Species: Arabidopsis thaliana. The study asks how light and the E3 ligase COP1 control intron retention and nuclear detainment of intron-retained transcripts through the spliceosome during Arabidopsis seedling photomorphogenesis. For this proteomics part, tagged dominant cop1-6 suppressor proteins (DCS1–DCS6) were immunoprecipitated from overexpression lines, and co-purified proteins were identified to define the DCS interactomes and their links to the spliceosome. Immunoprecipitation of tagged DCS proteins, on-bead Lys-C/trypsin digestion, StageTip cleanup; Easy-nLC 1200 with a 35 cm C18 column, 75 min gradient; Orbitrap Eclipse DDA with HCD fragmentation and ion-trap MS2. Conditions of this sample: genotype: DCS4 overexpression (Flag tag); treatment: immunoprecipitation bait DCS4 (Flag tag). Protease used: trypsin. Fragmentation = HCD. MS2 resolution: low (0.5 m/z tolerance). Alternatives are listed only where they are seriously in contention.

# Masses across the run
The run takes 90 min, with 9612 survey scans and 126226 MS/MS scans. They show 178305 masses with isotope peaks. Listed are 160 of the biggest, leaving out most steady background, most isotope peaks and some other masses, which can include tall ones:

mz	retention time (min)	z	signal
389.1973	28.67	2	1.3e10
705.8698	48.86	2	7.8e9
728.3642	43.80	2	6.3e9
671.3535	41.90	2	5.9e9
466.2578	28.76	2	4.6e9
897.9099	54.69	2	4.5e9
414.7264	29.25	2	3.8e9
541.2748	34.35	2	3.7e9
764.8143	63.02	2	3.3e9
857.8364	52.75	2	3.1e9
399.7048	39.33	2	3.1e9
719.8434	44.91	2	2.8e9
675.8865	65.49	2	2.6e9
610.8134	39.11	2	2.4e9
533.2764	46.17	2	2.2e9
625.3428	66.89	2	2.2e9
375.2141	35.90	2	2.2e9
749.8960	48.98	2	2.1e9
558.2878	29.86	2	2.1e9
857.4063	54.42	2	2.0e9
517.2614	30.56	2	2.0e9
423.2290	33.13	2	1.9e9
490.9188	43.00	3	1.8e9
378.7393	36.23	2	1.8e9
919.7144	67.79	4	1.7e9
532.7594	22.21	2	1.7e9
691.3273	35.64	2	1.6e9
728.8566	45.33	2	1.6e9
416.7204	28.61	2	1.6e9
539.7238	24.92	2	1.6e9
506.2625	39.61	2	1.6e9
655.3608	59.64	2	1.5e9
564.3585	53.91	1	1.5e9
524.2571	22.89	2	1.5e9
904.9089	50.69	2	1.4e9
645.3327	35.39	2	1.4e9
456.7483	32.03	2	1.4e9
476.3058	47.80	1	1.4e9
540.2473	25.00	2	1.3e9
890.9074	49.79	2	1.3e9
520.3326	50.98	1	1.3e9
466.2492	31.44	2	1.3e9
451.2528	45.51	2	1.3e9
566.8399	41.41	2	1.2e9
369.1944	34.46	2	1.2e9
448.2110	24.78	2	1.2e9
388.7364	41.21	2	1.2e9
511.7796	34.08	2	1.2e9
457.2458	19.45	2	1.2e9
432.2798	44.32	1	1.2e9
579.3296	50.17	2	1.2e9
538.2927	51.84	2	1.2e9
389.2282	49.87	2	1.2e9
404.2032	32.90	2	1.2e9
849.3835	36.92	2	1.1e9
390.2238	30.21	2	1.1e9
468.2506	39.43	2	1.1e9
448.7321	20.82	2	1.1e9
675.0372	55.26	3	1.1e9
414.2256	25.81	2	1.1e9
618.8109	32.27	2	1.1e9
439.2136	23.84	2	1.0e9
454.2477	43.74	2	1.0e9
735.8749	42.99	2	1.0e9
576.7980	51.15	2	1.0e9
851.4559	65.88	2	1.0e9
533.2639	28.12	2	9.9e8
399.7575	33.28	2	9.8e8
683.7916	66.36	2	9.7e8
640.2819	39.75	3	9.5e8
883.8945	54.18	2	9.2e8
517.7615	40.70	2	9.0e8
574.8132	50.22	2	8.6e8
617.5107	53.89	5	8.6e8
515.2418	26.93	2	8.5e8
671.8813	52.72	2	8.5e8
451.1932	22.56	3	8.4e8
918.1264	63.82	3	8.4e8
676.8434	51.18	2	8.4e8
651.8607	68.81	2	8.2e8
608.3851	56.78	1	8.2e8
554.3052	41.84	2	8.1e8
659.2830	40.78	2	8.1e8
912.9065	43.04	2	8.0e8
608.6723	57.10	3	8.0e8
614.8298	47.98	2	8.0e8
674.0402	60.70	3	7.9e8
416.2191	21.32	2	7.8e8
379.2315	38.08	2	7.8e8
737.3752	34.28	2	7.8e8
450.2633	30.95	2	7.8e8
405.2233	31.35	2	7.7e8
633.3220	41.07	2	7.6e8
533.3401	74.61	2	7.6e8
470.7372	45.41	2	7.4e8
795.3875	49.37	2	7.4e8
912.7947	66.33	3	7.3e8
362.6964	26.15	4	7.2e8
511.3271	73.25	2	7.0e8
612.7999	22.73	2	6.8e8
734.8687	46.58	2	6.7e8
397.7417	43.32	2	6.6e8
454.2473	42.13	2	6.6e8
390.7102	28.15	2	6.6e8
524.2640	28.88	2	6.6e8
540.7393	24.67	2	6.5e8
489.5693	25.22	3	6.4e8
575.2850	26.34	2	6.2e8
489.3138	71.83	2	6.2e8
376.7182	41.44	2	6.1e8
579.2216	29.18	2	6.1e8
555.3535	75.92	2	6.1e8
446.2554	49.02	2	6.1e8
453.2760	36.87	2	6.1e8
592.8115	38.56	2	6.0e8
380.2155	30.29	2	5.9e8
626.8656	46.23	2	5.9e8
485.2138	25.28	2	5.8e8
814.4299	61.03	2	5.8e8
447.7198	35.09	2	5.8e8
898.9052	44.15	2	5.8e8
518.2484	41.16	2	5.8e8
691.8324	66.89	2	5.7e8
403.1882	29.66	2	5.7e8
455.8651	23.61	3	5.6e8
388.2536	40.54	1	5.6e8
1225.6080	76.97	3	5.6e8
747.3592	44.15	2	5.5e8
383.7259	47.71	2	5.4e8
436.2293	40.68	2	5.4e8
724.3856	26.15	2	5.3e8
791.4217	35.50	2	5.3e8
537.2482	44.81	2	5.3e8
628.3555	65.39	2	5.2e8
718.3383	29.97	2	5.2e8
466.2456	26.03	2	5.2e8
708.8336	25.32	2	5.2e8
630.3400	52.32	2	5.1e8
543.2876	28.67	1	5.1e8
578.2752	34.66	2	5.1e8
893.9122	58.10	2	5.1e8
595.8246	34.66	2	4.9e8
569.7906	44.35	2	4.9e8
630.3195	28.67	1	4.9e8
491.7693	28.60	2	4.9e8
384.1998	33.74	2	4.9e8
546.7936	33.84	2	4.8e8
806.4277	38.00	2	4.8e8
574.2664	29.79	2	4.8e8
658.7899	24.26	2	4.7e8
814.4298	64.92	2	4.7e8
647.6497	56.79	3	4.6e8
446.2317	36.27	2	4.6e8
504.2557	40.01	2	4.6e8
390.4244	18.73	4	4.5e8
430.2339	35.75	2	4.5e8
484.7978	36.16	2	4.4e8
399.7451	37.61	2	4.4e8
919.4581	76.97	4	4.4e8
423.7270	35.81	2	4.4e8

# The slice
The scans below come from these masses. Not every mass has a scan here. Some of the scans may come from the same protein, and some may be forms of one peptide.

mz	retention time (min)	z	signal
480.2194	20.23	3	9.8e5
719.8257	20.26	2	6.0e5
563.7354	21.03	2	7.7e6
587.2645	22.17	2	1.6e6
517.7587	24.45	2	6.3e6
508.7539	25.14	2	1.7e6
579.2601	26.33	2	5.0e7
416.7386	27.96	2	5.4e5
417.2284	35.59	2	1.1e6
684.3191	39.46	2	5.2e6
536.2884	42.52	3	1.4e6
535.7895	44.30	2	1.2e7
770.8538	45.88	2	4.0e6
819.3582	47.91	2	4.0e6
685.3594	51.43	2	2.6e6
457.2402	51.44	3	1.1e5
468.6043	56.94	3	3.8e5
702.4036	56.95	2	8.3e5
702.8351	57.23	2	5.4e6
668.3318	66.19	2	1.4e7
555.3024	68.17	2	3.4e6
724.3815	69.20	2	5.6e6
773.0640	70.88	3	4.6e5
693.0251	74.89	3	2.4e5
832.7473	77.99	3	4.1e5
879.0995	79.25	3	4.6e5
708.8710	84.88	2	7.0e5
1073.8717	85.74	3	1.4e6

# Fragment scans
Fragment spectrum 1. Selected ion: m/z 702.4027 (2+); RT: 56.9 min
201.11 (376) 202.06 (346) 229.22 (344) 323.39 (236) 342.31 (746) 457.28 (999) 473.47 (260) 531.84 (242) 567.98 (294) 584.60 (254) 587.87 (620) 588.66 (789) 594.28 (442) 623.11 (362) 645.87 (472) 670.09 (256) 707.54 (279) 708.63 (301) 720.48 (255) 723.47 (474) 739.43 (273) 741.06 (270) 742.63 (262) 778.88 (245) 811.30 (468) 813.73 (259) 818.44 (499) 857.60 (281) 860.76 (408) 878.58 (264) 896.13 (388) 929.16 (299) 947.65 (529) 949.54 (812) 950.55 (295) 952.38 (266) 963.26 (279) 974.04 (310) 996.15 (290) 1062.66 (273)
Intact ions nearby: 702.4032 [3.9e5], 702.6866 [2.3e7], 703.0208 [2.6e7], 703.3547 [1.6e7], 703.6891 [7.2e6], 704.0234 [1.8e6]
Top hit: EVLLELLHPGQR
Est. probability: 0.99
Source protein: GTP-binding protein OBGC, chloroplastic (OBGL, Q8L7L0)
Labelled peaks:
201.11: a2
229.22: b2
342.31: b3
457.28: y4
531.84: y9++
588.66: y10++
594.28: y5
707.54: y6
947.65: b8
949.54: y8
950.55: y8 13C
1062.66: y9

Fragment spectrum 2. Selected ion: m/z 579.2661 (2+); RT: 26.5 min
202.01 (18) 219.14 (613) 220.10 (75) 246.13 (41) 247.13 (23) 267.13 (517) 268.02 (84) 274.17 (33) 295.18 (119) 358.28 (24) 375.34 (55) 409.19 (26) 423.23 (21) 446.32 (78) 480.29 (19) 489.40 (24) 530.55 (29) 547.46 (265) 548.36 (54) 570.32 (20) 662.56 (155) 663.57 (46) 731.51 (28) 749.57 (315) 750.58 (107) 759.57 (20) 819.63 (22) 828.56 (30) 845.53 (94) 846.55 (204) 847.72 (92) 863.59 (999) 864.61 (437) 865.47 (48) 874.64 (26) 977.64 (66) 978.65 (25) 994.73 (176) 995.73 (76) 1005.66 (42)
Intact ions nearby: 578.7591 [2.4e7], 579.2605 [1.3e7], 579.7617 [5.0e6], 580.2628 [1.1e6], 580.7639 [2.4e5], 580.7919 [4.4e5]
Top hit: YMNSDTATVR
Est. probability: 0.99
Source protein: Probable xyloglucan endotransglucosylase/hydrolase protein 6 (XTH6, Q8LF99)
Labelled peaks:
267.13: a2
295.18: b2
358.28: y3-NH3
375.34: y3
409.19: b3
446.32: y4
530.55: y5-NH3
547.46: y5
548.36: y5 13C
662.56: y6
663.57: y6 13C
731.51: y7-H2O
749.57: y7
750.58: y7 13C
845.53: y8-H2O
846.55: y8-NH3
847.72: y8-NH3 13C
863.59: y8
864.61: y8 13C
977.64: y9-NH3
978.65: y9-NH3 13C
994.73: y9
995.73: y9 13C

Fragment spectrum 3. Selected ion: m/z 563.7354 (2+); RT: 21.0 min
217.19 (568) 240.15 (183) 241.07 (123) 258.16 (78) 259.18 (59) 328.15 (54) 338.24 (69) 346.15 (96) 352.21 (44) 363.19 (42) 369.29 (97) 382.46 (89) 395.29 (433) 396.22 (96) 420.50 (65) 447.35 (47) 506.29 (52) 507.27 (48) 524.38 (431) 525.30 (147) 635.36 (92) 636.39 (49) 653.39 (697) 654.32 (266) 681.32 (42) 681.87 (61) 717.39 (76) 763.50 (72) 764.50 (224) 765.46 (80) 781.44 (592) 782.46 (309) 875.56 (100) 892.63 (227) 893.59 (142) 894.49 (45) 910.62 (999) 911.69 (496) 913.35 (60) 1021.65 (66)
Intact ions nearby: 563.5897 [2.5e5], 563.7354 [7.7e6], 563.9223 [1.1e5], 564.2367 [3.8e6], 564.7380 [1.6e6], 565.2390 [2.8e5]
Top hit: SEEQEEGYR
Est. probability: 0.99
Source protein: Uncharacterized protein At5g39570 (At5g39570, Q9FKA5)
Labelled peaks:
217.19: b2
328.15: b3-H2O
338.24: y2
346.15: b3
382.46: y6-H2O++
395.29: y3
396.22: y3 13C
506.29: y4-H2O
524.38: y4
525.30: y4 13C
635.36: y5-H2O
653.39: y5
654.32: y5 13C
763.50: y6-H2O
764.50: y6-NH3
765.46: y6-NH3 13C
781.44: y6
782.46: y6 13C
910.62: y7
911.69: y7 13C
1021.65: y8-H2O

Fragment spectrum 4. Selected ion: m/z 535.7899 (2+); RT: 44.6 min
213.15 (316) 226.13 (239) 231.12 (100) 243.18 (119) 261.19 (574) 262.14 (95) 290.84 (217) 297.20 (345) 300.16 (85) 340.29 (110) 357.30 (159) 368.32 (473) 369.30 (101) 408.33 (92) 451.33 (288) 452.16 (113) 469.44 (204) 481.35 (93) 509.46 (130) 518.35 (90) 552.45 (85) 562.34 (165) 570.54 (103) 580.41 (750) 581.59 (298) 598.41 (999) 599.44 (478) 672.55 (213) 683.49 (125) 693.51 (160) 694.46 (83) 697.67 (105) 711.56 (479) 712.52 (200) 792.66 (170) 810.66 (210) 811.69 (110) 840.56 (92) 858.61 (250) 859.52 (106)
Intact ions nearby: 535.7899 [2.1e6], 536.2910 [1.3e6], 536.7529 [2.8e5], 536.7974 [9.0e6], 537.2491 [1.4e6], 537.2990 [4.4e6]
Top hit: IVPGAAATEIE
Est. probability: 0.50
Alternative assignments: another sequence or form, probability 0.50
Source protein: T-complex protein 1 subunit theta (CCT8, Q94K05), if the peptide is right
Labelled peaks:
213.15: b2
243.18: y2-H2O
261.19: y2
509.46: b6
562.34: y5
580.41: b7
581.59: b7 13C
810.66: b9
811.69: b9 13C
840.56: y9-H2O
858.61: y9
859.52: y9 13C

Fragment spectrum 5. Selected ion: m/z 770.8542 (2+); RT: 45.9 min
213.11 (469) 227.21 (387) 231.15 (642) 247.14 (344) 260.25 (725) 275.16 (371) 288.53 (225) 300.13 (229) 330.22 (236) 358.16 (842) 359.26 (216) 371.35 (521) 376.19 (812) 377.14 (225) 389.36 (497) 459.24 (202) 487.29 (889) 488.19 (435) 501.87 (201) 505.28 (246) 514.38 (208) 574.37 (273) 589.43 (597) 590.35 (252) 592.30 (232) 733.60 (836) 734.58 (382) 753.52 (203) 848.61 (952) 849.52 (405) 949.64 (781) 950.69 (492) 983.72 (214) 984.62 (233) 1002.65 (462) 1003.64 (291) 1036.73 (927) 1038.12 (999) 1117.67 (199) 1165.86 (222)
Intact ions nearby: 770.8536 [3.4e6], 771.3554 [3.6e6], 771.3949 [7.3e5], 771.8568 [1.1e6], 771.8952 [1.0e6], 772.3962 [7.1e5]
Top hit: [-17.0265]-QYTESTDGSSIEIK
Est. probability: 0.99
Source protein: Probable alpha,alpha-trehalose-phosphate synthase [UDP-forming] 7 (TPS7, Q9LMI0)
Labelled peaks:
247.14: a2
260.25: y2
275.16: b2
358.16: b3-H2O
376.19: b3
377.14: b3 13C
389.36: y3
487.29: b4-H2O
505.28: b4
574.37: b5-H2O
589.43: y5
590.35: y5 13C
592.30: b5
733.60: y7
734.58: y7 13C
848.61: y8
849.52: y8 13C
949.64: y9
950.69: y9 13C
1036.73: y10
1165.86: y11

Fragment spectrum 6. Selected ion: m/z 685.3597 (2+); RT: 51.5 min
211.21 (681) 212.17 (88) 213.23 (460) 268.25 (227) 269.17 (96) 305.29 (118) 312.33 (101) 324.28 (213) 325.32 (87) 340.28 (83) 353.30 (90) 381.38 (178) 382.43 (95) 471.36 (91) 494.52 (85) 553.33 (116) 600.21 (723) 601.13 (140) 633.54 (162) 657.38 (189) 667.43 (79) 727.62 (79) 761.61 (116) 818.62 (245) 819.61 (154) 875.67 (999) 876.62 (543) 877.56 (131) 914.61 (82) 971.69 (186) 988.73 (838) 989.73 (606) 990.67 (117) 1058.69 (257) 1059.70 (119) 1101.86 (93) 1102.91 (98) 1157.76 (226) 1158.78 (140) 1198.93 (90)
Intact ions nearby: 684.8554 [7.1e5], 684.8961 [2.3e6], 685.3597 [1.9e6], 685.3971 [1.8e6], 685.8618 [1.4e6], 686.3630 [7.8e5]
Top hit: VIVSGGSIGEMALH
Est. probability: 0.99
Source protein: T-complex protein 1 subunit theta (CCT8, Q94K05)
Labelled peaks:
213.23: b2
312.33: b3
340.28: y3
381.38: b4-H2O
471.36: y4
600.21: y5
601.13: y5 13C
657.38: y6
914.61: y9
971.69: y10
1058.69: y11
1059.70: y11 13C
1101.86: b12
1157.76: y12
1158.78: y12 13C

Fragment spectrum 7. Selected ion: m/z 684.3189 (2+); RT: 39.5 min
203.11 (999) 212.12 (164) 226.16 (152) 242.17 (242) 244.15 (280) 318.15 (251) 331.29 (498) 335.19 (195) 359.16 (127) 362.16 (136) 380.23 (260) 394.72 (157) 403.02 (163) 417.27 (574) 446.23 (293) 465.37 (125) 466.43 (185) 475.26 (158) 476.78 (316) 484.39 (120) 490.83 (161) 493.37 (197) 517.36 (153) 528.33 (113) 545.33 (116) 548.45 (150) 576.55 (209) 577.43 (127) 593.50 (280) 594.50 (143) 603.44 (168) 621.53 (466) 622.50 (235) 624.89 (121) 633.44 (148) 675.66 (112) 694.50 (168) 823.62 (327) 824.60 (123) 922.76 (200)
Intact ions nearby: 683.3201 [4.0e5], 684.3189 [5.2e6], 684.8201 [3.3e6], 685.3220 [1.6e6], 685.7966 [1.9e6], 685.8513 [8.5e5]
Top hit: SDDQVESYIKPS
Est. probability: 0.99
Source protein: Uncharacterized protein At5g39570 (At5g39570, Q9FKA5)
Labelled peaks:
203.11: b2 or y2
318.15: b3
331.29: y3
446.23: b4
528.33: b5-NH3
545.33: b5
675.66: precursor-H2O++
694.50: y6
823.62: y7
824.60: y7 13C

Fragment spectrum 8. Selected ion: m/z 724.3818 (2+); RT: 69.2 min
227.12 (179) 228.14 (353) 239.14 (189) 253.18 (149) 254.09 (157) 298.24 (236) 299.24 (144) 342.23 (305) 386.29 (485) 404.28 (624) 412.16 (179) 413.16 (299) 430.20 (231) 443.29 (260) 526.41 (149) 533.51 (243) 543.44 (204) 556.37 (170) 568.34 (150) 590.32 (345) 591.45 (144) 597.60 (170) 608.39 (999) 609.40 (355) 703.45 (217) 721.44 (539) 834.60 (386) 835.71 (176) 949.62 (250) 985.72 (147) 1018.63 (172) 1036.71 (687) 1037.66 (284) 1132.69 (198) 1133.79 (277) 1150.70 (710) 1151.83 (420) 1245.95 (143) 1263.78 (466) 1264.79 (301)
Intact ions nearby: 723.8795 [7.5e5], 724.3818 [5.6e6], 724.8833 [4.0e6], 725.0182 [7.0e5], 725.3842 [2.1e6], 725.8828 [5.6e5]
Top hit: ALLNSDLIGFHTF
Est. probability: 0.99
Source protein: Probable alpha,alpha-trehalose-phosphate synthase [UDP-forming] 7 (TPS7, Q9LMI0) (or a close relative)
Labelled peaks:
298.24: b3
386.29: y3-H2O
404.28: y3
608.39: y5
609.40: y5 13C
703.45: y6-H2O
721.44: y6
834.60: y7
835.71: y7 13C
949.62: y8
1018.63: y9-H2O
1036.71: y9
1037.66: y9 13C
1132.69: y10-H2O
1150.70: y10
1151.83: y10 13C
1263.78: y11
1264.79: y11 13C

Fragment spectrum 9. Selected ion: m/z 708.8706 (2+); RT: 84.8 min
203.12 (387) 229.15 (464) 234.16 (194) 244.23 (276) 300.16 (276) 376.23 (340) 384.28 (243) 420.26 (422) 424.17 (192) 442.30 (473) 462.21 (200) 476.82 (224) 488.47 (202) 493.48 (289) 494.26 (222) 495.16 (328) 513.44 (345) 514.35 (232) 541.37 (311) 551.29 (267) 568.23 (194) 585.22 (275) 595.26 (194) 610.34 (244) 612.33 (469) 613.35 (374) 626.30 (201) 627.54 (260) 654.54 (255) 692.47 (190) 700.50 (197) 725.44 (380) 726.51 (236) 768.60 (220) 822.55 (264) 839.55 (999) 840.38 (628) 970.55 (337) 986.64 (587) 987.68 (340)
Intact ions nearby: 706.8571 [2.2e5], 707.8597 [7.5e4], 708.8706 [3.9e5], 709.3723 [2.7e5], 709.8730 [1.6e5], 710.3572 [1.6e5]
Top hit: APSQEVLNFLDAL
Est. probability: 0.99
Source protein: Probable alpha,alpha-trehalose-phosphate synthase [UDP-forming] 7 (TPS7, Q9LMI0)
Labelled peaks:
203.12: y2
300.16: y3-H2O
384.28: b4
495.16: b5-H2O
513.44: b5
595.26: b6-NH3
612.33: b6
692.47: y6
725.44: b7
822.55: b8-NH3
839.55: b8
840.38: b8 13C
986.64: b9
987.68: b9 13C

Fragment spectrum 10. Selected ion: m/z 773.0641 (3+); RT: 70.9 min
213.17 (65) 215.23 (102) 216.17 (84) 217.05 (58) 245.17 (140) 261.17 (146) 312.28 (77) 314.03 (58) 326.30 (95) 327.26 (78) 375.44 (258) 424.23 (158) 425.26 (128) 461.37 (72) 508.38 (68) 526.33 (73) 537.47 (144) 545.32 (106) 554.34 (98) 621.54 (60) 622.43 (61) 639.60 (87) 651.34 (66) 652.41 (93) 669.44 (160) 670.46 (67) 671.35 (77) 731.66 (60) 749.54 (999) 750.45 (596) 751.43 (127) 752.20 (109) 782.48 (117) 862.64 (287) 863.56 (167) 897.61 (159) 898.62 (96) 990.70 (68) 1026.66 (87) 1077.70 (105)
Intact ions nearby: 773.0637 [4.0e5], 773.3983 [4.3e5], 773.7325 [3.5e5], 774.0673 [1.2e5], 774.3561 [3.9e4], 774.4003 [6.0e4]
Top hit: LTPTLLEDIDESQLPDIYGGK
Est. probability: 0.99
Source protein: CRAL-TRIO domain-containing protein (At1g01630, A0A178W2W3)
Labelled peaks:
215.23: b2
261.17: y3
312.28: b3
375.44: y7++
424.23: y4
508.38: b5-H2O
526.33: b5
537.47: y5
621.54: b6-H2O
639.60: b6
652.41: y6
749.54: y7
750.45: y7 13C
862.64: y8
863.56: y8 13C
990.70: y9
1077.70: y10

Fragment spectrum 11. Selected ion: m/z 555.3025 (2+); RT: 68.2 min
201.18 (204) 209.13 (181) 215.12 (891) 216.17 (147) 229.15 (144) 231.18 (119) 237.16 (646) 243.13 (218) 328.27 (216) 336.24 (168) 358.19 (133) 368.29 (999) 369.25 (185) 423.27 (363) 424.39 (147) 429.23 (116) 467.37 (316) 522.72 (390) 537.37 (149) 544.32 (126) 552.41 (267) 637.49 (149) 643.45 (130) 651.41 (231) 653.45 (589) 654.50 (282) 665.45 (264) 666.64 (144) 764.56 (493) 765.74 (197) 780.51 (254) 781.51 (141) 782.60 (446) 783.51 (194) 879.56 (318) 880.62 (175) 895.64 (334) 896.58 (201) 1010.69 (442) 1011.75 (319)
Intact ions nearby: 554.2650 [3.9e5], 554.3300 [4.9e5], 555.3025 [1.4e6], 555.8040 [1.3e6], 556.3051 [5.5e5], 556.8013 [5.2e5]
Top hit: VDLEWVHVL
Est. probability: 0.99
Source protein: ATP sulfurylase 4, chloroplastic (APS4, Q9S7D8)
Labelled peaks:
215.12: b2
231.18: y2
328.27: b3
368.29: y3
369.25: y3 13C
467.37: y4
643.45: b5
653.45: y5
654.50: y5 13C
782.60: y6
783.51: y6 13C
879.56: b7
880.62: b7 13C
895.64: y7
896.58: y7 13C
1010.69: y8
1011.75: y8 13C

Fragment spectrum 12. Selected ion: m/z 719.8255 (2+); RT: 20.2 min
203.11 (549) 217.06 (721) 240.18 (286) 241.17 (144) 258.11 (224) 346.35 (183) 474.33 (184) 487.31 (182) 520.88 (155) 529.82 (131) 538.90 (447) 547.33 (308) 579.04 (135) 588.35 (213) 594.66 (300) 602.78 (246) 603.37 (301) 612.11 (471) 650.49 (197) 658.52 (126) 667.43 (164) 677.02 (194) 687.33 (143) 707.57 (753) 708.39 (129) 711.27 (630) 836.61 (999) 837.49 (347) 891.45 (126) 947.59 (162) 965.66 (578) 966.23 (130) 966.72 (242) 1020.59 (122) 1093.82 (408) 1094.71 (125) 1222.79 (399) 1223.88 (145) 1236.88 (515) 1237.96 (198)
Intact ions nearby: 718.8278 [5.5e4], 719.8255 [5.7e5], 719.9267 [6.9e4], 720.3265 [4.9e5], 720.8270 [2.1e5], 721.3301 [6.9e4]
Compared with scan 3, this peptide measures about 312.18 Da heavier. The peaks in common include scan 3's b2 and b3. Shifted by that mass: that scan's y2 to 650.49 (y5 here), y3 to 707.57 (y6 here), y4 to 836.61 (y7 here), y5 to 965.66 (y8 here), y6 to 1093.82 (y9 here).
Top hit: SEEQEEGYRKPS
Est. probability: 0.99
Source protein: Uncharacterized protein At5g39570 (At5g39570, Q9FKA5)
Labelled peaks:
203.11: y2
217.06: b2
346.35: b3
474.33: b4
487.31: y4
547.33: y9++
603.37: b5
612.11: y10++
650.49: y5
667.43: b11++ or y11-H2O++
707.57: y6
708.39: y6 13C
711.27: precursor-H2O++
836.61: y7
837.49: y7 13C
947.59: y8-H2O
965.66: y8
1093.82: y9
1094.71: y9 13C
1222.79: y10
1223.88: y10 13C
1236.88: b10
1237.96: b10 13C

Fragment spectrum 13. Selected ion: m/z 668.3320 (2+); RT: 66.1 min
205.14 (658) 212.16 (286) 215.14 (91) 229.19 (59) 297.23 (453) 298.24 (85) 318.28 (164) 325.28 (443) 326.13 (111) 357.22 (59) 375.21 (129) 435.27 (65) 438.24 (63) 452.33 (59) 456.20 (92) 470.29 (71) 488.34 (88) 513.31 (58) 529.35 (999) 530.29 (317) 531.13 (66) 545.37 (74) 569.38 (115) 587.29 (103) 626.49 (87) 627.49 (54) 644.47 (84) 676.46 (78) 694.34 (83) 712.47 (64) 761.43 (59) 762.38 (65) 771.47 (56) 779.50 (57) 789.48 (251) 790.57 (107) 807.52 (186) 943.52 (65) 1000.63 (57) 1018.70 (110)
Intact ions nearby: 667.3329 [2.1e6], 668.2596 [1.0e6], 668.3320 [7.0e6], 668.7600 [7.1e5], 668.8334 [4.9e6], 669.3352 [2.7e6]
Top hit: LTGTDVGYPGGLW
Est. probability: 0.99
Source protein: Photosystem I chlorophyll a/b-binding protein 2, chloroplastic (LHCA2, Q9SYW8)
Labelled peaks:
205.14: y1
215.14: b2
318.28: y2
357.22: y3-H2O
375.21: y3
470.29: b5-H2O
488.34: b5
529.35: y5
530.29: y5 13C
569.38: b6-H2O
587.29: b6
626.49: b7-H2O
644.47: b7
779.50: a8
789.48: b8-H2O
790.57: b8-H2O 13C
807.52: b8
943.52: b10-H2O
1000.63: b11-H2O
1018.70: b11

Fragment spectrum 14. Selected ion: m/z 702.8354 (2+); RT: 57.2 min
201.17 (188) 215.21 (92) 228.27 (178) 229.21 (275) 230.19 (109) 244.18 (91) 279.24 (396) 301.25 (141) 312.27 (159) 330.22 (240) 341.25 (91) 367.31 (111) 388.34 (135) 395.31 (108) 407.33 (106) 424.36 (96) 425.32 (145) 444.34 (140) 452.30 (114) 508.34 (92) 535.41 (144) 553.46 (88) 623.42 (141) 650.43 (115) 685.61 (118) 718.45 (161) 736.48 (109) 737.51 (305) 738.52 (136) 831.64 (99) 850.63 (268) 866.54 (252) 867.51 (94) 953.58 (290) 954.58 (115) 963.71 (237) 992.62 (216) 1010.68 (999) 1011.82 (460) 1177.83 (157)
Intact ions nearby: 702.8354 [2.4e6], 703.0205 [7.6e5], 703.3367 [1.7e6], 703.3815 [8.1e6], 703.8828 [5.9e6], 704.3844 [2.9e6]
Top hit: [-17.0265]-QGLLGSESDFSGPK
Est. probability: 0.99
Source protein: Probable alpha,alpha-trehalose-phosphate synthase [UDP-forming] 7 (TPS7, Q9LMI0)
Labelled peaks:
244.18: y2
301.25: y3
367.31: a4
388.34: y4
395.31: b4
424.36: a5
452.30: b5
535.41: y5
650.43: y6
737.51: y7
738.52: y7 13C
866.54: y8
867.51: y8 13C
953.58: y9
954.58: y9 13C
1010.68: y10
1011.82: y10 13C

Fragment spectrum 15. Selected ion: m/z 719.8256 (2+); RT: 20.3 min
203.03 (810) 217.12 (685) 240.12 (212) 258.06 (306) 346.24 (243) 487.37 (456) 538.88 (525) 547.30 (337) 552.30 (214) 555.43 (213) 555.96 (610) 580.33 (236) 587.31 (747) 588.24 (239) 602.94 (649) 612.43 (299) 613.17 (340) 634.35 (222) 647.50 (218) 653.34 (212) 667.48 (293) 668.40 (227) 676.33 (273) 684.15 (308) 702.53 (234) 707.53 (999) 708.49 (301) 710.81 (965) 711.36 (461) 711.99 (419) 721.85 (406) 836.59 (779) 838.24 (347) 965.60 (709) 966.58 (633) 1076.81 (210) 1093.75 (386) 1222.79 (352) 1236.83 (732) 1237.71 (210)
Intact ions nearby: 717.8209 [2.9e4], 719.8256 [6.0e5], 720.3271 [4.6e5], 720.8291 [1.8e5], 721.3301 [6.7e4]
The same precursor as scan 12 and at about the same time. The peaks in common include scan 12's y2, y4, y6, y7, y8, y9, y9++ and y10.
Top hit: SEEQEEGYRKPS
Est. probability: 0.99
Source protein: Uncharacterized protein At5g39570 (At5g39570, Q9FKA5)
Labelled peaks:
203.03: y2
217.12: b2
346.24: b3
487.37: y4
547.30: y9++
667.48: b11++ or y11-H2O++
676.33: y11++
707.53: y6
708.49: y6 13C
710.81: precursor-H2O++
836.59: y7
965.60: y8
1093.75: y9
1222.79: y10
1236.83: b10
1237.71: b10 13C

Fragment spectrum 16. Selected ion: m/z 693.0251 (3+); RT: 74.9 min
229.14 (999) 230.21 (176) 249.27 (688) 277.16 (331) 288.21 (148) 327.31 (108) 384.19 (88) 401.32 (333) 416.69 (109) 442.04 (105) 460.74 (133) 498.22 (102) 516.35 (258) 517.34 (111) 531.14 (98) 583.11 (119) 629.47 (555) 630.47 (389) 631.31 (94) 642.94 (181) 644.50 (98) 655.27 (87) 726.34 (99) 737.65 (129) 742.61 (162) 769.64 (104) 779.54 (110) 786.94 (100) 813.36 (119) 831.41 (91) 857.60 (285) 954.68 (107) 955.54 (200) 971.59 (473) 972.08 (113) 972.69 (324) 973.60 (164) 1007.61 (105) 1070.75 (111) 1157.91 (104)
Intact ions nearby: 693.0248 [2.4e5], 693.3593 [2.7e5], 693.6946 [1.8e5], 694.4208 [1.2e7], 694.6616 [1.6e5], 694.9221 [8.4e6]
Top hit: YIIDGPNM[+15.9949]SVNDIIDILR
Est. probability: 0.99
Source protein: NAD-dependent epimerase/dehydratase domain-containing protein (At1g09490, A0A178WBP0)
Labelled peaks:
249.27: a2
277.16: b2
288.21: y2
401.32: y3
460.74: b8++
516.35: y4
517.34: y4 13C
629.47: y5
742.61: y6
786.94: y14++
857.60: y7
971.59: y8
1007.61: b9
1070.75: y9

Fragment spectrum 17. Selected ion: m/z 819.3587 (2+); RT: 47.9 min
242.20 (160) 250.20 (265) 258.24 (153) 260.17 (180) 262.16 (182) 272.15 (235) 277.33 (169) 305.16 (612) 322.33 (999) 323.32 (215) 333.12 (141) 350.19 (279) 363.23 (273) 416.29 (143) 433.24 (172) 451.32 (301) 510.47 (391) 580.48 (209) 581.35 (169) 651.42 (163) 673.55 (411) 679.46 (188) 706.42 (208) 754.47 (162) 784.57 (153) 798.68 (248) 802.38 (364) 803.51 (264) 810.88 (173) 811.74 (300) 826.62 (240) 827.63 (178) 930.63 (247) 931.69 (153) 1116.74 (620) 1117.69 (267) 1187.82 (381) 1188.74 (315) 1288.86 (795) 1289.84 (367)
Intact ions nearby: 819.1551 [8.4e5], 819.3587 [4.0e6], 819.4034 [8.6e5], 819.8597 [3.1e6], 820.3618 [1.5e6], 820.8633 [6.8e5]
Top hit: WYTAGEQEYFTDK
Est. probability: 0.99
Source protein: Photosystem I chlorophyll a/b-binding protein 2, chloroplastic (LHCA2, Q9SYW8)
Labelled peaks:
262.16: y2
322.33: a2
350.19: b2
363.23: y3
433.24: b3-H2O
451.32: b3
510.47: y4
673.55: y5
784.57: y6-H2O
802.38: y6
930.63: y7
931.69: y7 13C
1116.74: y9
1117.69: y9 13C
1187.82: y10
1188.74: y10 13C
1288.86: y11
1289.84: y11 13C

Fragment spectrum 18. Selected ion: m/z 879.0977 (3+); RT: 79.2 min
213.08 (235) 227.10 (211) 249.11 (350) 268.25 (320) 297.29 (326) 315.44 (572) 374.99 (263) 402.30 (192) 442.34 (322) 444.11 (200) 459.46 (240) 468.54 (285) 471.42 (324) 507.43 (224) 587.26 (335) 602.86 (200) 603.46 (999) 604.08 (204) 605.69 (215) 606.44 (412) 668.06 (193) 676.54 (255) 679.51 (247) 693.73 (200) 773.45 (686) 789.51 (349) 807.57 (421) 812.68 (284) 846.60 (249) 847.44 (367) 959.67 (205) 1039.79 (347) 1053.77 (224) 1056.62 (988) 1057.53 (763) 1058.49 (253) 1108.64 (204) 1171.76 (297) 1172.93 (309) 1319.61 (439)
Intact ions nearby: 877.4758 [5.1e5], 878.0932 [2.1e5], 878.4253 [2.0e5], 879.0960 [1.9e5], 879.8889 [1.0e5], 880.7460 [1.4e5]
Top hit: LTGTDVGYPGGLWFDPLGWGSGSPAK
Est. probability: 0.90
Source protein: Photosystem I chlorophyll a/b-binding protein 2, chloroplastic (LHCA2, Q9SYW8)
Labelled peaks:
297.29: y3-H2O
315.44: y3
402.30: y4
442.34: y5-NH3
459.46: y5
603.46: y7
789.51: y8
807.57: b8
846.60: y9
959.67: y10
1056.62: y11
1057.53: y11 13C
1108.64: b22-H2O++
1171.76: y12

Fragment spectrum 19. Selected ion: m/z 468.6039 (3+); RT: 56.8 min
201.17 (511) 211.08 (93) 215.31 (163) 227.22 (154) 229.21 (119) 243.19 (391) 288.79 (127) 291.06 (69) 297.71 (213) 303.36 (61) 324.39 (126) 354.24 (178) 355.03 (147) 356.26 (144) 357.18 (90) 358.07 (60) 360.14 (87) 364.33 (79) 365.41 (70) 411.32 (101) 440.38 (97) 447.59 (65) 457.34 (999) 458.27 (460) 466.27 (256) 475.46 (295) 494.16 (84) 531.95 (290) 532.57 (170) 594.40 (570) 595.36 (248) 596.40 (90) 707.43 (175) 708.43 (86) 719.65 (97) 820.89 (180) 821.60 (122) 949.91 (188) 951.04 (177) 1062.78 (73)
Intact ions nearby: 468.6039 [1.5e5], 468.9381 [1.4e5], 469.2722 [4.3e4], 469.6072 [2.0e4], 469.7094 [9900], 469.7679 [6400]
The same neutral mass as scan 1, in a different charge state and at about the same time. Recurring here: scan 1's b2, y4, y5, y6, y9 and y9++.
Top hit: EVLLELLHPGQR
Est. probability: 0.99
Source protein: GTP-binding protein OBGC, chloroplastic (OBGL, Q8L7L0)
Labelled peaks:
201.17: a2
229.21: b2
297.71: y5++
303.36: y2
354.24: y6++
360.14: y3
440.38: y4-NH3
457.34: y4
475.46: y8++
531.95: y9++
594.40: y5
595.36: y5 13C
707.43: y6
708.43: y6 13C
1062.78: y9

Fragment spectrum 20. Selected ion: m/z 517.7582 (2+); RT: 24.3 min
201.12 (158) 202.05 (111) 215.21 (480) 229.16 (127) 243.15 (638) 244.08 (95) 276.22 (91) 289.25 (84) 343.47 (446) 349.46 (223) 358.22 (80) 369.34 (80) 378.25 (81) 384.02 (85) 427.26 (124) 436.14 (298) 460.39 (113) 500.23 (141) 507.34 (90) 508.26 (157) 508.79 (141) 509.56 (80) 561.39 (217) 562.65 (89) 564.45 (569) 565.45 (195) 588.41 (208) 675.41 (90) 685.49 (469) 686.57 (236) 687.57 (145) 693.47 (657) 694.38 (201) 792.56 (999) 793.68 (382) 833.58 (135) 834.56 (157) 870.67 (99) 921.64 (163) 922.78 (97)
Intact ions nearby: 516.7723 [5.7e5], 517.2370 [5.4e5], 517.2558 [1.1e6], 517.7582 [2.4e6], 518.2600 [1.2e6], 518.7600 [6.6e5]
Top hit: LEVEGSSGTR
Est. probability: 0.99
Source protein: Protein DJ-1 homolog C (DJ1C, Q8VY09)
Labelled peaks:
215.21: a2
243.15: b2
276.22: y2
507.34: y5
508.79: precursor-H2O++
564.45: y6
565.45: y6 13C
675.41: y7-H2O
693.47: y7
694.38: y7 13C
792.56: y8
793.68: y8 13C
921.64: y9
922.78: y9 13C

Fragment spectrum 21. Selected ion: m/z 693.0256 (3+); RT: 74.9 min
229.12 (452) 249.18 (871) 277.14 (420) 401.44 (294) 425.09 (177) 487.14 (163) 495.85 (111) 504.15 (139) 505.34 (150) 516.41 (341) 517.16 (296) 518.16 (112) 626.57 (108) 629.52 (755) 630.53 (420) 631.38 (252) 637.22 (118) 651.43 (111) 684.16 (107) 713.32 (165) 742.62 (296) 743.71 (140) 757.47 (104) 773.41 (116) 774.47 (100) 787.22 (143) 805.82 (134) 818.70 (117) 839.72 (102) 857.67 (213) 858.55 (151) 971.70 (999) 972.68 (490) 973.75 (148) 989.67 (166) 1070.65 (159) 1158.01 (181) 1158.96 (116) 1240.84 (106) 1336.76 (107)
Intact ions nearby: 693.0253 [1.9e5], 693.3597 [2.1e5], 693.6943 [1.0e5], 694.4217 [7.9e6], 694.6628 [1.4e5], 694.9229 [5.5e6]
The same precursor as scan 16 and at about the same time. Recurring here: that scan's y3, y4, y5, y6, y7, y8, y9 and y14++.
Top hit: YIIDGPNM[+15.9949]SVNDIIDILR
Est. probability: 0.99
Source protein: NAD-dependent epimerase/dehydratase domain-containing protein (At1g09490, A0A178WBP0)
Labelled peaks:
249.18: a2
277.14: b2
401.44: y3
504.15: b9++
505.34: b4
516.41: y4
629.52: y5
742.62: y6
743.71: y6 13C
773.41: b7
787.22: y14++
857.67: y7
858.55: y7 13C
971.70: y8
972.68: y8 13C
1070.65: y9

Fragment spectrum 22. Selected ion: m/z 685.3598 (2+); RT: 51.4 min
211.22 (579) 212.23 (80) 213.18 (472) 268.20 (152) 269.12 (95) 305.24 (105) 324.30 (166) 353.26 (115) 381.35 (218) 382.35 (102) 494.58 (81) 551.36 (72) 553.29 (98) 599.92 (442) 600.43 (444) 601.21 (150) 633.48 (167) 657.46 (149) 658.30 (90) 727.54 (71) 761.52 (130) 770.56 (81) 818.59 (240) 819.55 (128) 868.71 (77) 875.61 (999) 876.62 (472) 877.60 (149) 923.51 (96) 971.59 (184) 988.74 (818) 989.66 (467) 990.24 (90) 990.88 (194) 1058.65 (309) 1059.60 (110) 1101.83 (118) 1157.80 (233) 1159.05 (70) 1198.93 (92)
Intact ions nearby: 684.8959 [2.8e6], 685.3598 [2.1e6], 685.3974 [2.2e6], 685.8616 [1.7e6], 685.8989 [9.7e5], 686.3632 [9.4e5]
Same precursor as scan 6 and at about the same time. Shared peaks include that scan's b2, b12, y6, y10, y11 and y12.
Top hit: VIVSGGSIGEMALH
Est. probability: 0.99
Source protein: T-complex protein 1 subunit theta (CCT8, Q94K05)
Labelled peaks:
213.18: b2
381.35: b4-H2O
600.43: y5 or b7
657.46: y6
770.56: y7 or b9
971.59: y10
1058.65: y11
1059.60: y11 13C
1101.83: b12
1157.80: y12

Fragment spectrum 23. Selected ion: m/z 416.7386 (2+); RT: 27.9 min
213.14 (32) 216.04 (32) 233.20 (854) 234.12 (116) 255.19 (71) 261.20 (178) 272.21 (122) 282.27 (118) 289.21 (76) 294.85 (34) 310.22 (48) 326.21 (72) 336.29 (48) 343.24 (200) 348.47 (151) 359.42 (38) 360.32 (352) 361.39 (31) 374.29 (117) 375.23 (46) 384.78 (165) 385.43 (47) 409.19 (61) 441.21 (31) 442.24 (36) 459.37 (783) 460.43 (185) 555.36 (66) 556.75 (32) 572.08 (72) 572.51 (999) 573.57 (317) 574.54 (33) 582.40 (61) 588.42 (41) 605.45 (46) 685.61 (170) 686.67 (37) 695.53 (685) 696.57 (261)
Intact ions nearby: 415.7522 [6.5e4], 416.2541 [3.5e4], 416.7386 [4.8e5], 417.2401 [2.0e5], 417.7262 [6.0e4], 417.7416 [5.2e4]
Top hit: M[+15.9949]IIVANR
Est. probability: 0.98
Source protein: Probable alpha,alpha-trehalose-phosphate synthase [UDP-forming] 7 (TPS7, Q9LMI0)
Labelled peaks:
233.20: a2
261.20: b2
272.21: y2-NH3
289.21: y2
343.24: y3-NH3 or y6++
360.32: y3
361.39: y3 13C
374.29: b3
442.24: y4-NH3
459.37: y4
460.43: y4 13C
555.36: y5-NH3
572.51: y5
573.57: y5 13C
685.61: y6
686.67: y6 13C

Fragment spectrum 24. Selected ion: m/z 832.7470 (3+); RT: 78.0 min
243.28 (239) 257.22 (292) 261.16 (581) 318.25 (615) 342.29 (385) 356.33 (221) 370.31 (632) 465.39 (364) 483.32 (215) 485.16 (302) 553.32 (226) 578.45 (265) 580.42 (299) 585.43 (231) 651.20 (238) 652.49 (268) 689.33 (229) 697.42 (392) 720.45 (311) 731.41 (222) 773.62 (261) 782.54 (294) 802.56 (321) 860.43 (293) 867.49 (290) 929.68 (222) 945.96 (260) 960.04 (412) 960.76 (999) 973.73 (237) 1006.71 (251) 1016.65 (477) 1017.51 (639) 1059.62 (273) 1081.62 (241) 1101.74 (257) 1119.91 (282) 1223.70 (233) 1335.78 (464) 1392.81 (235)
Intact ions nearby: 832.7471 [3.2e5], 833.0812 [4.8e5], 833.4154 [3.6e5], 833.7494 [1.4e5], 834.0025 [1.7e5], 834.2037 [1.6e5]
Top hit: LGGAALDVFEQEPHVPEELFGLE
Est. probability: 0.99
Source protein: Glyoxylate/hydroxypyruvate reductase A HPR2 (HPR2, Q9CA90)
Labelled peaks:
243.28: y2-H2O
261.16: y2
318.25: y3
342.29: a5
370.31: b5
465.39: y4
483.32: b6
578.45: y5
580.42: b7-H2O
585.43: y10++
689.33: y6-H2O or y12-H2O++
697.42: b8
773.62: b15-H2O++
782.54: b15++
960.04: b18++
1016.65: b19++
1101.74: b11

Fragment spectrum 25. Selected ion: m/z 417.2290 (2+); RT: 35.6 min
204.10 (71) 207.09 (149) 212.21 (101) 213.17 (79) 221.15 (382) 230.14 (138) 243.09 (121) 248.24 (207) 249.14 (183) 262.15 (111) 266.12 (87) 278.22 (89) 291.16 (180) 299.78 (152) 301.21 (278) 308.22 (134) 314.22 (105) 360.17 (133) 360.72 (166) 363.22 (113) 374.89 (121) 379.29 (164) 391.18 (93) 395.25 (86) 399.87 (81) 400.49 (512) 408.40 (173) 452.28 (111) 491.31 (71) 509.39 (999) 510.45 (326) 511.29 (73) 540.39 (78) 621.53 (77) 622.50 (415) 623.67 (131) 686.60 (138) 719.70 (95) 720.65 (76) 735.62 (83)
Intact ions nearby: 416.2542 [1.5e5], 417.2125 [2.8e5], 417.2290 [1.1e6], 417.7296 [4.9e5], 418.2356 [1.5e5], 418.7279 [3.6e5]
Top hit: NPLGGFTK
Est. probability: 0.99
Source protein: ATP sulfurylase 4, chloroplastic (APS4, Q9S7D8)
Labelled peaks:
212.21: b2
230.14: y2-H2O
248.24: y2
308.22: b3-NH3
395.25: y3
408.40: precursor-H2O++
452.28: y4
491.31: y5-H2O
509.39: y5
510.45: y5 13C
622.50: y6
623.67: y6 13C

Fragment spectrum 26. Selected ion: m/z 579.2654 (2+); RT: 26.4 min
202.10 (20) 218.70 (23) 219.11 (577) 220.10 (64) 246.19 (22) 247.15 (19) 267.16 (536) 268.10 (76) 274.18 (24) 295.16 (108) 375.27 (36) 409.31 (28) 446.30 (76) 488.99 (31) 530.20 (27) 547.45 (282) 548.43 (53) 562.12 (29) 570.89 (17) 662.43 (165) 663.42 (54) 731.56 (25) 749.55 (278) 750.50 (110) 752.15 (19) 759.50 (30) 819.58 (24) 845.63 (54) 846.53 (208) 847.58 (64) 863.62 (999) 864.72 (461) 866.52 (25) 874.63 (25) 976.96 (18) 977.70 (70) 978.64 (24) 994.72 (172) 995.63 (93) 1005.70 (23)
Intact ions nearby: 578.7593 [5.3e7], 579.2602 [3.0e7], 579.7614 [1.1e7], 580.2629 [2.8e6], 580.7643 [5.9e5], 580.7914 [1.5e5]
The same precursor as scan 2 and at about the same time. Recurring here: that scan's b2, b3, y4, y5, y6, y7, y8 and y9.
Top hit: YMNSDTATVR
Est. probability: 0.99
Source protein: Probable xyloglucan endotransglucosylase/hydrolase protein 6 (XTH6, Q8LF99)
Labelled peaks:
267.16: a2
295.16: b2
409.31: b3
446.30: y4
547.45: y5
548.43: y5 13C
662.43: y6
663.42: y6 13C
731.56: y7-H2O
749.55: y7
750.50: y7 13C
845.63: y8-H2O
846.53: y8-NH3
847.58: y8-NH3 13C
863.62: y8
864.72: y8 13C
866.52: b8-H2O
977.70: y9-NH3
978.64: y9-NH3 13C
994.72: y9
995.63: y9 13C

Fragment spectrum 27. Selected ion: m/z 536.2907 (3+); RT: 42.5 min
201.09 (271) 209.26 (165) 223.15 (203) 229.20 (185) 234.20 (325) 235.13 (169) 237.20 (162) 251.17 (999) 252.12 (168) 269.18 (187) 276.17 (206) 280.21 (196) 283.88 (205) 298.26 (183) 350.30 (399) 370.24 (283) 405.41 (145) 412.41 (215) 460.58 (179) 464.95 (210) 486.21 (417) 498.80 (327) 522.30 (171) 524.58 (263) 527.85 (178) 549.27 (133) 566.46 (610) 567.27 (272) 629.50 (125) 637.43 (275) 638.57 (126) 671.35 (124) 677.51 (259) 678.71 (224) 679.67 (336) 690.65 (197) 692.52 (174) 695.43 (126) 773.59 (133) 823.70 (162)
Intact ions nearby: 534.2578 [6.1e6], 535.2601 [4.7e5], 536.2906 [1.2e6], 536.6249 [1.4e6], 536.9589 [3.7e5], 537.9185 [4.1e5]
Top hit: IHVATDFKEPVTLH
Est. probability: 0.99
Source protein: Alpha-glucan water dikinase 1, chloroplastic (GWD1, Q9SAC6)
Labelled peaks:
223.15: a2
251.17: b2
269.18: y2
283.88: y5++
350.30: b3
370.24: y3
412.41: y7++
486.21: y8++
498.80: y13+++
522.30: b5
566.46: y5
567.27: y5 13C
629.50: y11++
637.43: b6
638.57: b6 13C
695.43: y6

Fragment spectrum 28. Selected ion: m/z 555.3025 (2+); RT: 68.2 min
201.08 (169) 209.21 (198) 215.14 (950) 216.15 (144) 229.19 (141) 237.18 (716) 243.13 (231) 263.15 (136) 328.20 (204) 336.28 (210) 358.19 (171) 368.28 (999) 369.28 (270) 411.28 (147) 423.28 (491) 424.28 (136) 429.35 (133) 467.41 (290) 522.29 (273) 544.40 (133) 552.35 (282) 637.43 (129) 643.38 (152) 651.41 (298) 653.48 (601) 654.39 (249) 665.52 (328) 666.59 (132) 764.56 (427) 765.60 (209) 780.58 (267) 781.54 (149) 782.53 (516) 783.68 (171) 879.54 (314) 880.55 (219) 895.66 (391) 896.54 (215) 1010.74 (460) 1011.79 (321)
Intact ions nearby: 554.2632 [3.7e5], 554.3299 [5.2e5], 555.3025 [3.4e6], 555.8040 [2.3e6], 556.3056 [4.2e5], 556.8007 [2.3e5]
The same precursor as scan 11 and at about the same time. Recurring here: that scan's b5, b7, y3, y4, y5, y6, y7 and y8.
Top hit: VDLEWVHVL
Est. probability: 0.99
Source protein: ATP sulfurylase 4, chloroplastic (APS4, Q9S7D8)
Labelled peaks:
215.14: b2
328.20: b3
368.28: y3
369.28: y3 13C
429.35: a4
467.41: y4
643.38: b5
653.48: y5
654.39: y5 13C
782.53: y6
783.68: y6 13C
879.54: b7
880.55: b7 13C
895.66: y7
896.54: y7 13C
1010.74: y8
1011.79: y8 13C

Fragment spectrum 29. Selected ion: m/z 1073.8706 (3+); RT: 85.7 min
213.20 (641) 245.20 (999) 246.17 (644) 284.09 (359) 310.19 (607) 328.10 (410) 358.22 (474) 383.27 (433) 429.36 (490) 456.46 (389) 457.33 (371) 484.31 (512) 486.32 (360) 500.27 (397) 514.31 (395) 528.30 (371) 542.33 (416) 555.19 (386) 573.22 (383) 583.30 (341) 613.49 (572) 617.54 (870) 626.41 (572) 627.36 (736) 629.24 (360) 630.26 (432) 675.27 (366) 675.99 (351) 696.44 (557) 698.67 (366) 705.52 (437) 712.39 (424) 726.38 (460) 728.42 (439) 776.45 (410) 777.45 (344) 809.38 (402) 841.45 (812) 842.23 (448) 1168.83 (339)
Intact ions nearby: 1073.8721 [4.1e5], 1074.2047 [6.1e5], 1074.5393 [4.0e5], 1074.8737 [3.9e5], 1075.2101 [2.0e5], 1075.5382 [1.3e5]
Top hit: VLEDGVLDPETTVVSIFPSPM[+15.9949]LYAGPTEVQ
Est. probability: 0.90
Source protein: ATP sulfurylase 4, chloroplastic (APS4, Q9S7D8) (or a close relative)
Labelled peaks:
213.20: b2
246.17: y2
514.31: b5
573.22: y5
630.26: y6
726.38: b7
841.45: b8

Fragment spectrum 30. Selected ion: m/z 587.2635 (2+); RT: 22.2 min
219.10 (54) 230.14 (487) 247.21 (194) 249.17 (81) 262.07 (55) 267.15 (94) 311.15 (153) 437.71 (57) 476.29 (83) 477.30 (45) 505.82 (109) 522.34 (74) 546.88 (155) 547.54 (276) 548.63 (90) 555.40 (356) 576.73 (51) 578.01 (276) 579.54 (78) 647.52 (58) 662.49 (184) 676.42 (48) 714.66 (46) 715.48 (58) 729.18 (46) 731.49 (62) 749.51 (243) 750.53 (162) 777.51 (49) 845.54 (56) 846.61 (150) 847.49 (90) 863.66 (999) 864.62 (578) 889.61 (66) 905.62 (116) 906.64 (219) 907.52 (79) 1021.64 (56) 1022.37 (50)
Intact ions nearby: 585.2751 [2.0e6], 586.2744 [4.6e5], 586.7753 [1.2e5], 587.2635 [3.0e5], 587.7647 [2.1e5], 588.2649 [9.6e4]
Against scan 2, this peptide measures about 15.99 Da heavier. Shared peaks include scan 2's y5, y6, y7 and y8. Moved by the same mass: that scan's b2 to 311.15.
Top hit: YM[+15.9949]NSDTATVR
Est. probability: 0.99
Source protein: Probable xyloglucan endotransglucosylase/hydrolase protein 6 (XTH6, Q8LF99)
Labelled peaks:
311.15: b2
505.82: y9++
547.54: y5
548.63: y5 13C
662.49: y6
731.49: y7-H2O
749.51: y7
845.54: y8-H2O
846.61: y8-NH3
847.49: y8-NH3 13C
863.66: y8
864.62: y8 13C

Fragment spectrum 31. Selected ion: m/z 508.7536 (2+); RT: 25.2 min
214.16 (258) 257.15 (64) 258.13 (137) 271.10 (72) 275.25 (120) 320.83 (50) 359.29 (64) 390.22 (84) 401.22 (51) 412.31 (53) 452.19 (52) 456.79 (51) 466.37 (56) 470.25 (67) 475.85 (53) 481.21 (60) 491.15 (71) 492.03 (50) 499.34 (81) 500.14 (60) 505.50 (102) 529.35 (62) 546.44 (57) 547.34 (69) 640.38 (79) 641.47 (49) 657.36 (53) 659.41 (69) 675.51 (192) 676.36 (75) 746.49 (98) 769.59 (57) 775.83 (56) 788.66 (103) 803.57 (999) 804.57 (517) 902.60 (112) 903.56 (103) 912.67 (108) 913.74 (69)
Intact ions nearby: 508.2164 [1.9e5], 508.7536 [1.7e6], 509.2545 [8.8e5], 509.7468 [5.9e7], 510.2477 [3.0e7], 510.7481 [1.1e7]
Top hit: NVGAGLDDQK
Est. probability: 0.99
Source protein: S-protein homolog (AT9943_LOCUS16999, A0A7G2F6H4)
Labelled peaks:
214.16: b2
258.13: y2-NH3
271.10: b3
275.25: y2
390.22: y3
505.50: y4
657.36: y6-H2O
675.51: y6
676.36: y6 13C
746.49: y7
803.57: y8
804.57: y8 13C
902.60: y9

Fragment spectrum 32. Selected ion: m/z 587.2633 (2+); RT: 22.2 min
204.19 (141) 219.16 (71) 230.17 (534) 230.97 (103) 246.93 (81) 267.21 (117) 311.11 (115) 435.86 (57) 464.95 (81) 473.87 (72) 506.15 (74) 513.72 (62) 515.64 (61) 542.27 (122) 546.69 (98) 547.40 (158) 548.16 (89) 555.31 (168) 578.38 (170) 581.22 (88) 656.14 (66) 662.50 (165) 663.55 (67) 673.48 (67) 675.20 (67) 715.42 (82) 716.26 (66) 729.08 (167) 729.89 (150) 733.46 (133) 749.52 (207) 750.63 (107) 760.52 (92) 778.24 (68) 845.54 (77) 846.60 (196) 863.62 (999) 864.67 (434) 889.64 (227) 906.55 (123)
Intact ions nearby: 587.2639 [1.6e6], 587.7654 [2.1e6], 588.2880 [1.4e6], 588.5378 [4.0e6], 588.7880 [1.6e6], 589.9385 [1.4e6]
Same precursor as scan 30 and at about the same time. Recurring here: that scan's b2, y5, y6, y7, y8 and y9++.
Top hit: YM[+15.9949]NSDTATVR
Est. probability: 0.99
Source protein: Probable xyloglucan endotransglucosylase/hydrolase protein 6 (XTH6, Q8LF99)
Labelled peaks:
311.11: b2
506.15: y9++
547.40: y5
578.38: precursor-H2O++
662.50: y6
663.55: y6 13C
749.52: y7
750.63: y7 13C
845.54: y8-H2O
846.60: y8-NH3
863.62: y8
864.67: y8 13C

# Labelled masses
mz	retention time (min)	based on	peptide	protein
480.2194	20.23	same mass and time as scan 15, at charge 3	SEEQEEGYRKPS	At5g39570
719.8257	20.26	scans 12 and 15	SEEQEEGYRKPS	At5g39570
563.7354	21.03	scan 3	SEEQEEGYR	At5g39570
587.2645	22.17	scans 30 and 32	YM[+15.9949]NSDTATVR	XTH6
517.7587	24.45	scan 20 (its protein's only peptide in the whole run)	LEVEGSSGTR	DJ1C (rests on one peptide)
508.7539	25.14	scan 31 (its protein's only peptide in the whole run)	NVGAGLDDQK	S-protein homolog (A0A7G2F6H4) (rests on one peptide)
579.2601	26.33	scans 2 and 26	YMNSDTATVR	XTH6
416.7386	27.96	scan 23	M[+15.9949]IIVANR	TPS7
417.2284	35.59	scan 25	NPLGGFTK	APS4
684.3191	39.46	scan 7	SDDQVESYIKPS	At5g39570
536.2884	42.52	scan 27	IHVATDFKEPVTLH	GWD1
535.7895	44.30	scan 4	IVPGAAATEIE (uncertain)	CCT8, if the peptide is right
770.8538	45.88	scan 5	[-17.0265]-QYTESTDGSSIEIK	TPS7
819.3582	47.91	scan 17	WYTAGEQEYFTDK	LHCA2
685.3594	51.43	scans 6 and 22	VIVSGGSIGEMALH	CCT8
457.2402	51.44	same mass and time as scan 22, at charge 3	VIVSGGSIGEMALH	CCT8
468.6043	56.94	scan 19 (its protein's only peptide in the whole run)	EVLLELLHPGQR	OBGL (rests on one peptide)
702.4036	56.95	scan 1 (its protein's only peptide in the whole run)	EVLLELLHPGQR	OBGL (rests on one peptide)
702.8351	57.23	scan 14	[-17.0265]-QGLLGSESDFSGPK	TPS7
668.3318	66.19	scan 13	LTGTDVGYPGGLW	LHCA2
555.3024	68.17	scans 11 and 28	VDLEWVHVL	APS4
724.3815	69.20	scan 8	ALLNSDLIGFHTF	TPS7 (or a close relative)
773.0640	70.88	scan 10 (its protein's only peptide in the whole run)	LTPTLLEDIDESQLPDIYGGK	CRAL-TRIO domain-containing protein (A0A178W2W3) (rests on one peptide)
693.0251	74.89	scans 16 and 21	YIIDGPNM[+15.9949]SVNDIIDILR	NAD-dependent epimerase/dehydratase domain-containing protein (A0A178WBP0)
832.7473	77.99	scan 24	LGGAALDVFEQEPHVPEELFGLE	HPR2
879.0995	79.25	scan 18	LTGTDVGYPGGLWFDPLGWGSGSPAK	LHCA2
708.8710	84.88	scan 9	APSQEVLNFLDAL	TPS7
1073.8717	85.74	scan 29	VLEDGVLDPETTVVSIFPSPM[+15.9949]LYAGPTEVQ	APS4 (or a close relative)

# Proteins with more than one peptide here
- Scans 3, 7, 12 and 15: 3 peptides of Uncharacterized protein At5g39570 (At5g39570, Q9FKA5). These scans cover residues 199-210 and 276-287 of its 381 residues.
- Scans 5, 8, 9, 14 and 23: 5 peptides of Probable alpha,alpha-trehalose-phosphate synthase [UDP-forming] 7 (TPS7, Q9LMI0). These scans cover residues 61-67, 249-261, 453-466, 605-617 and 685-698 of its 851 residues. 1 of the peptides could also come from a close relative.
- Scans 11, 25, 28 and 29: 3 peptides of ATP sulfurylase 4, chloroplastic (APS4, Q9S7D8). These scans cover residues 90-98, 284-291 and 307-336 of its 469 residues. 1 of the peptides could also come from a close relative.
- Scans 13, 17 and 18: 3 peptides of Photosystem I chlorophyll a/b-binding protein 2, chloroplastic (LHCA2, Q9SYW8). These scans cover residues 125-137 and 176-201 of its 257 residues.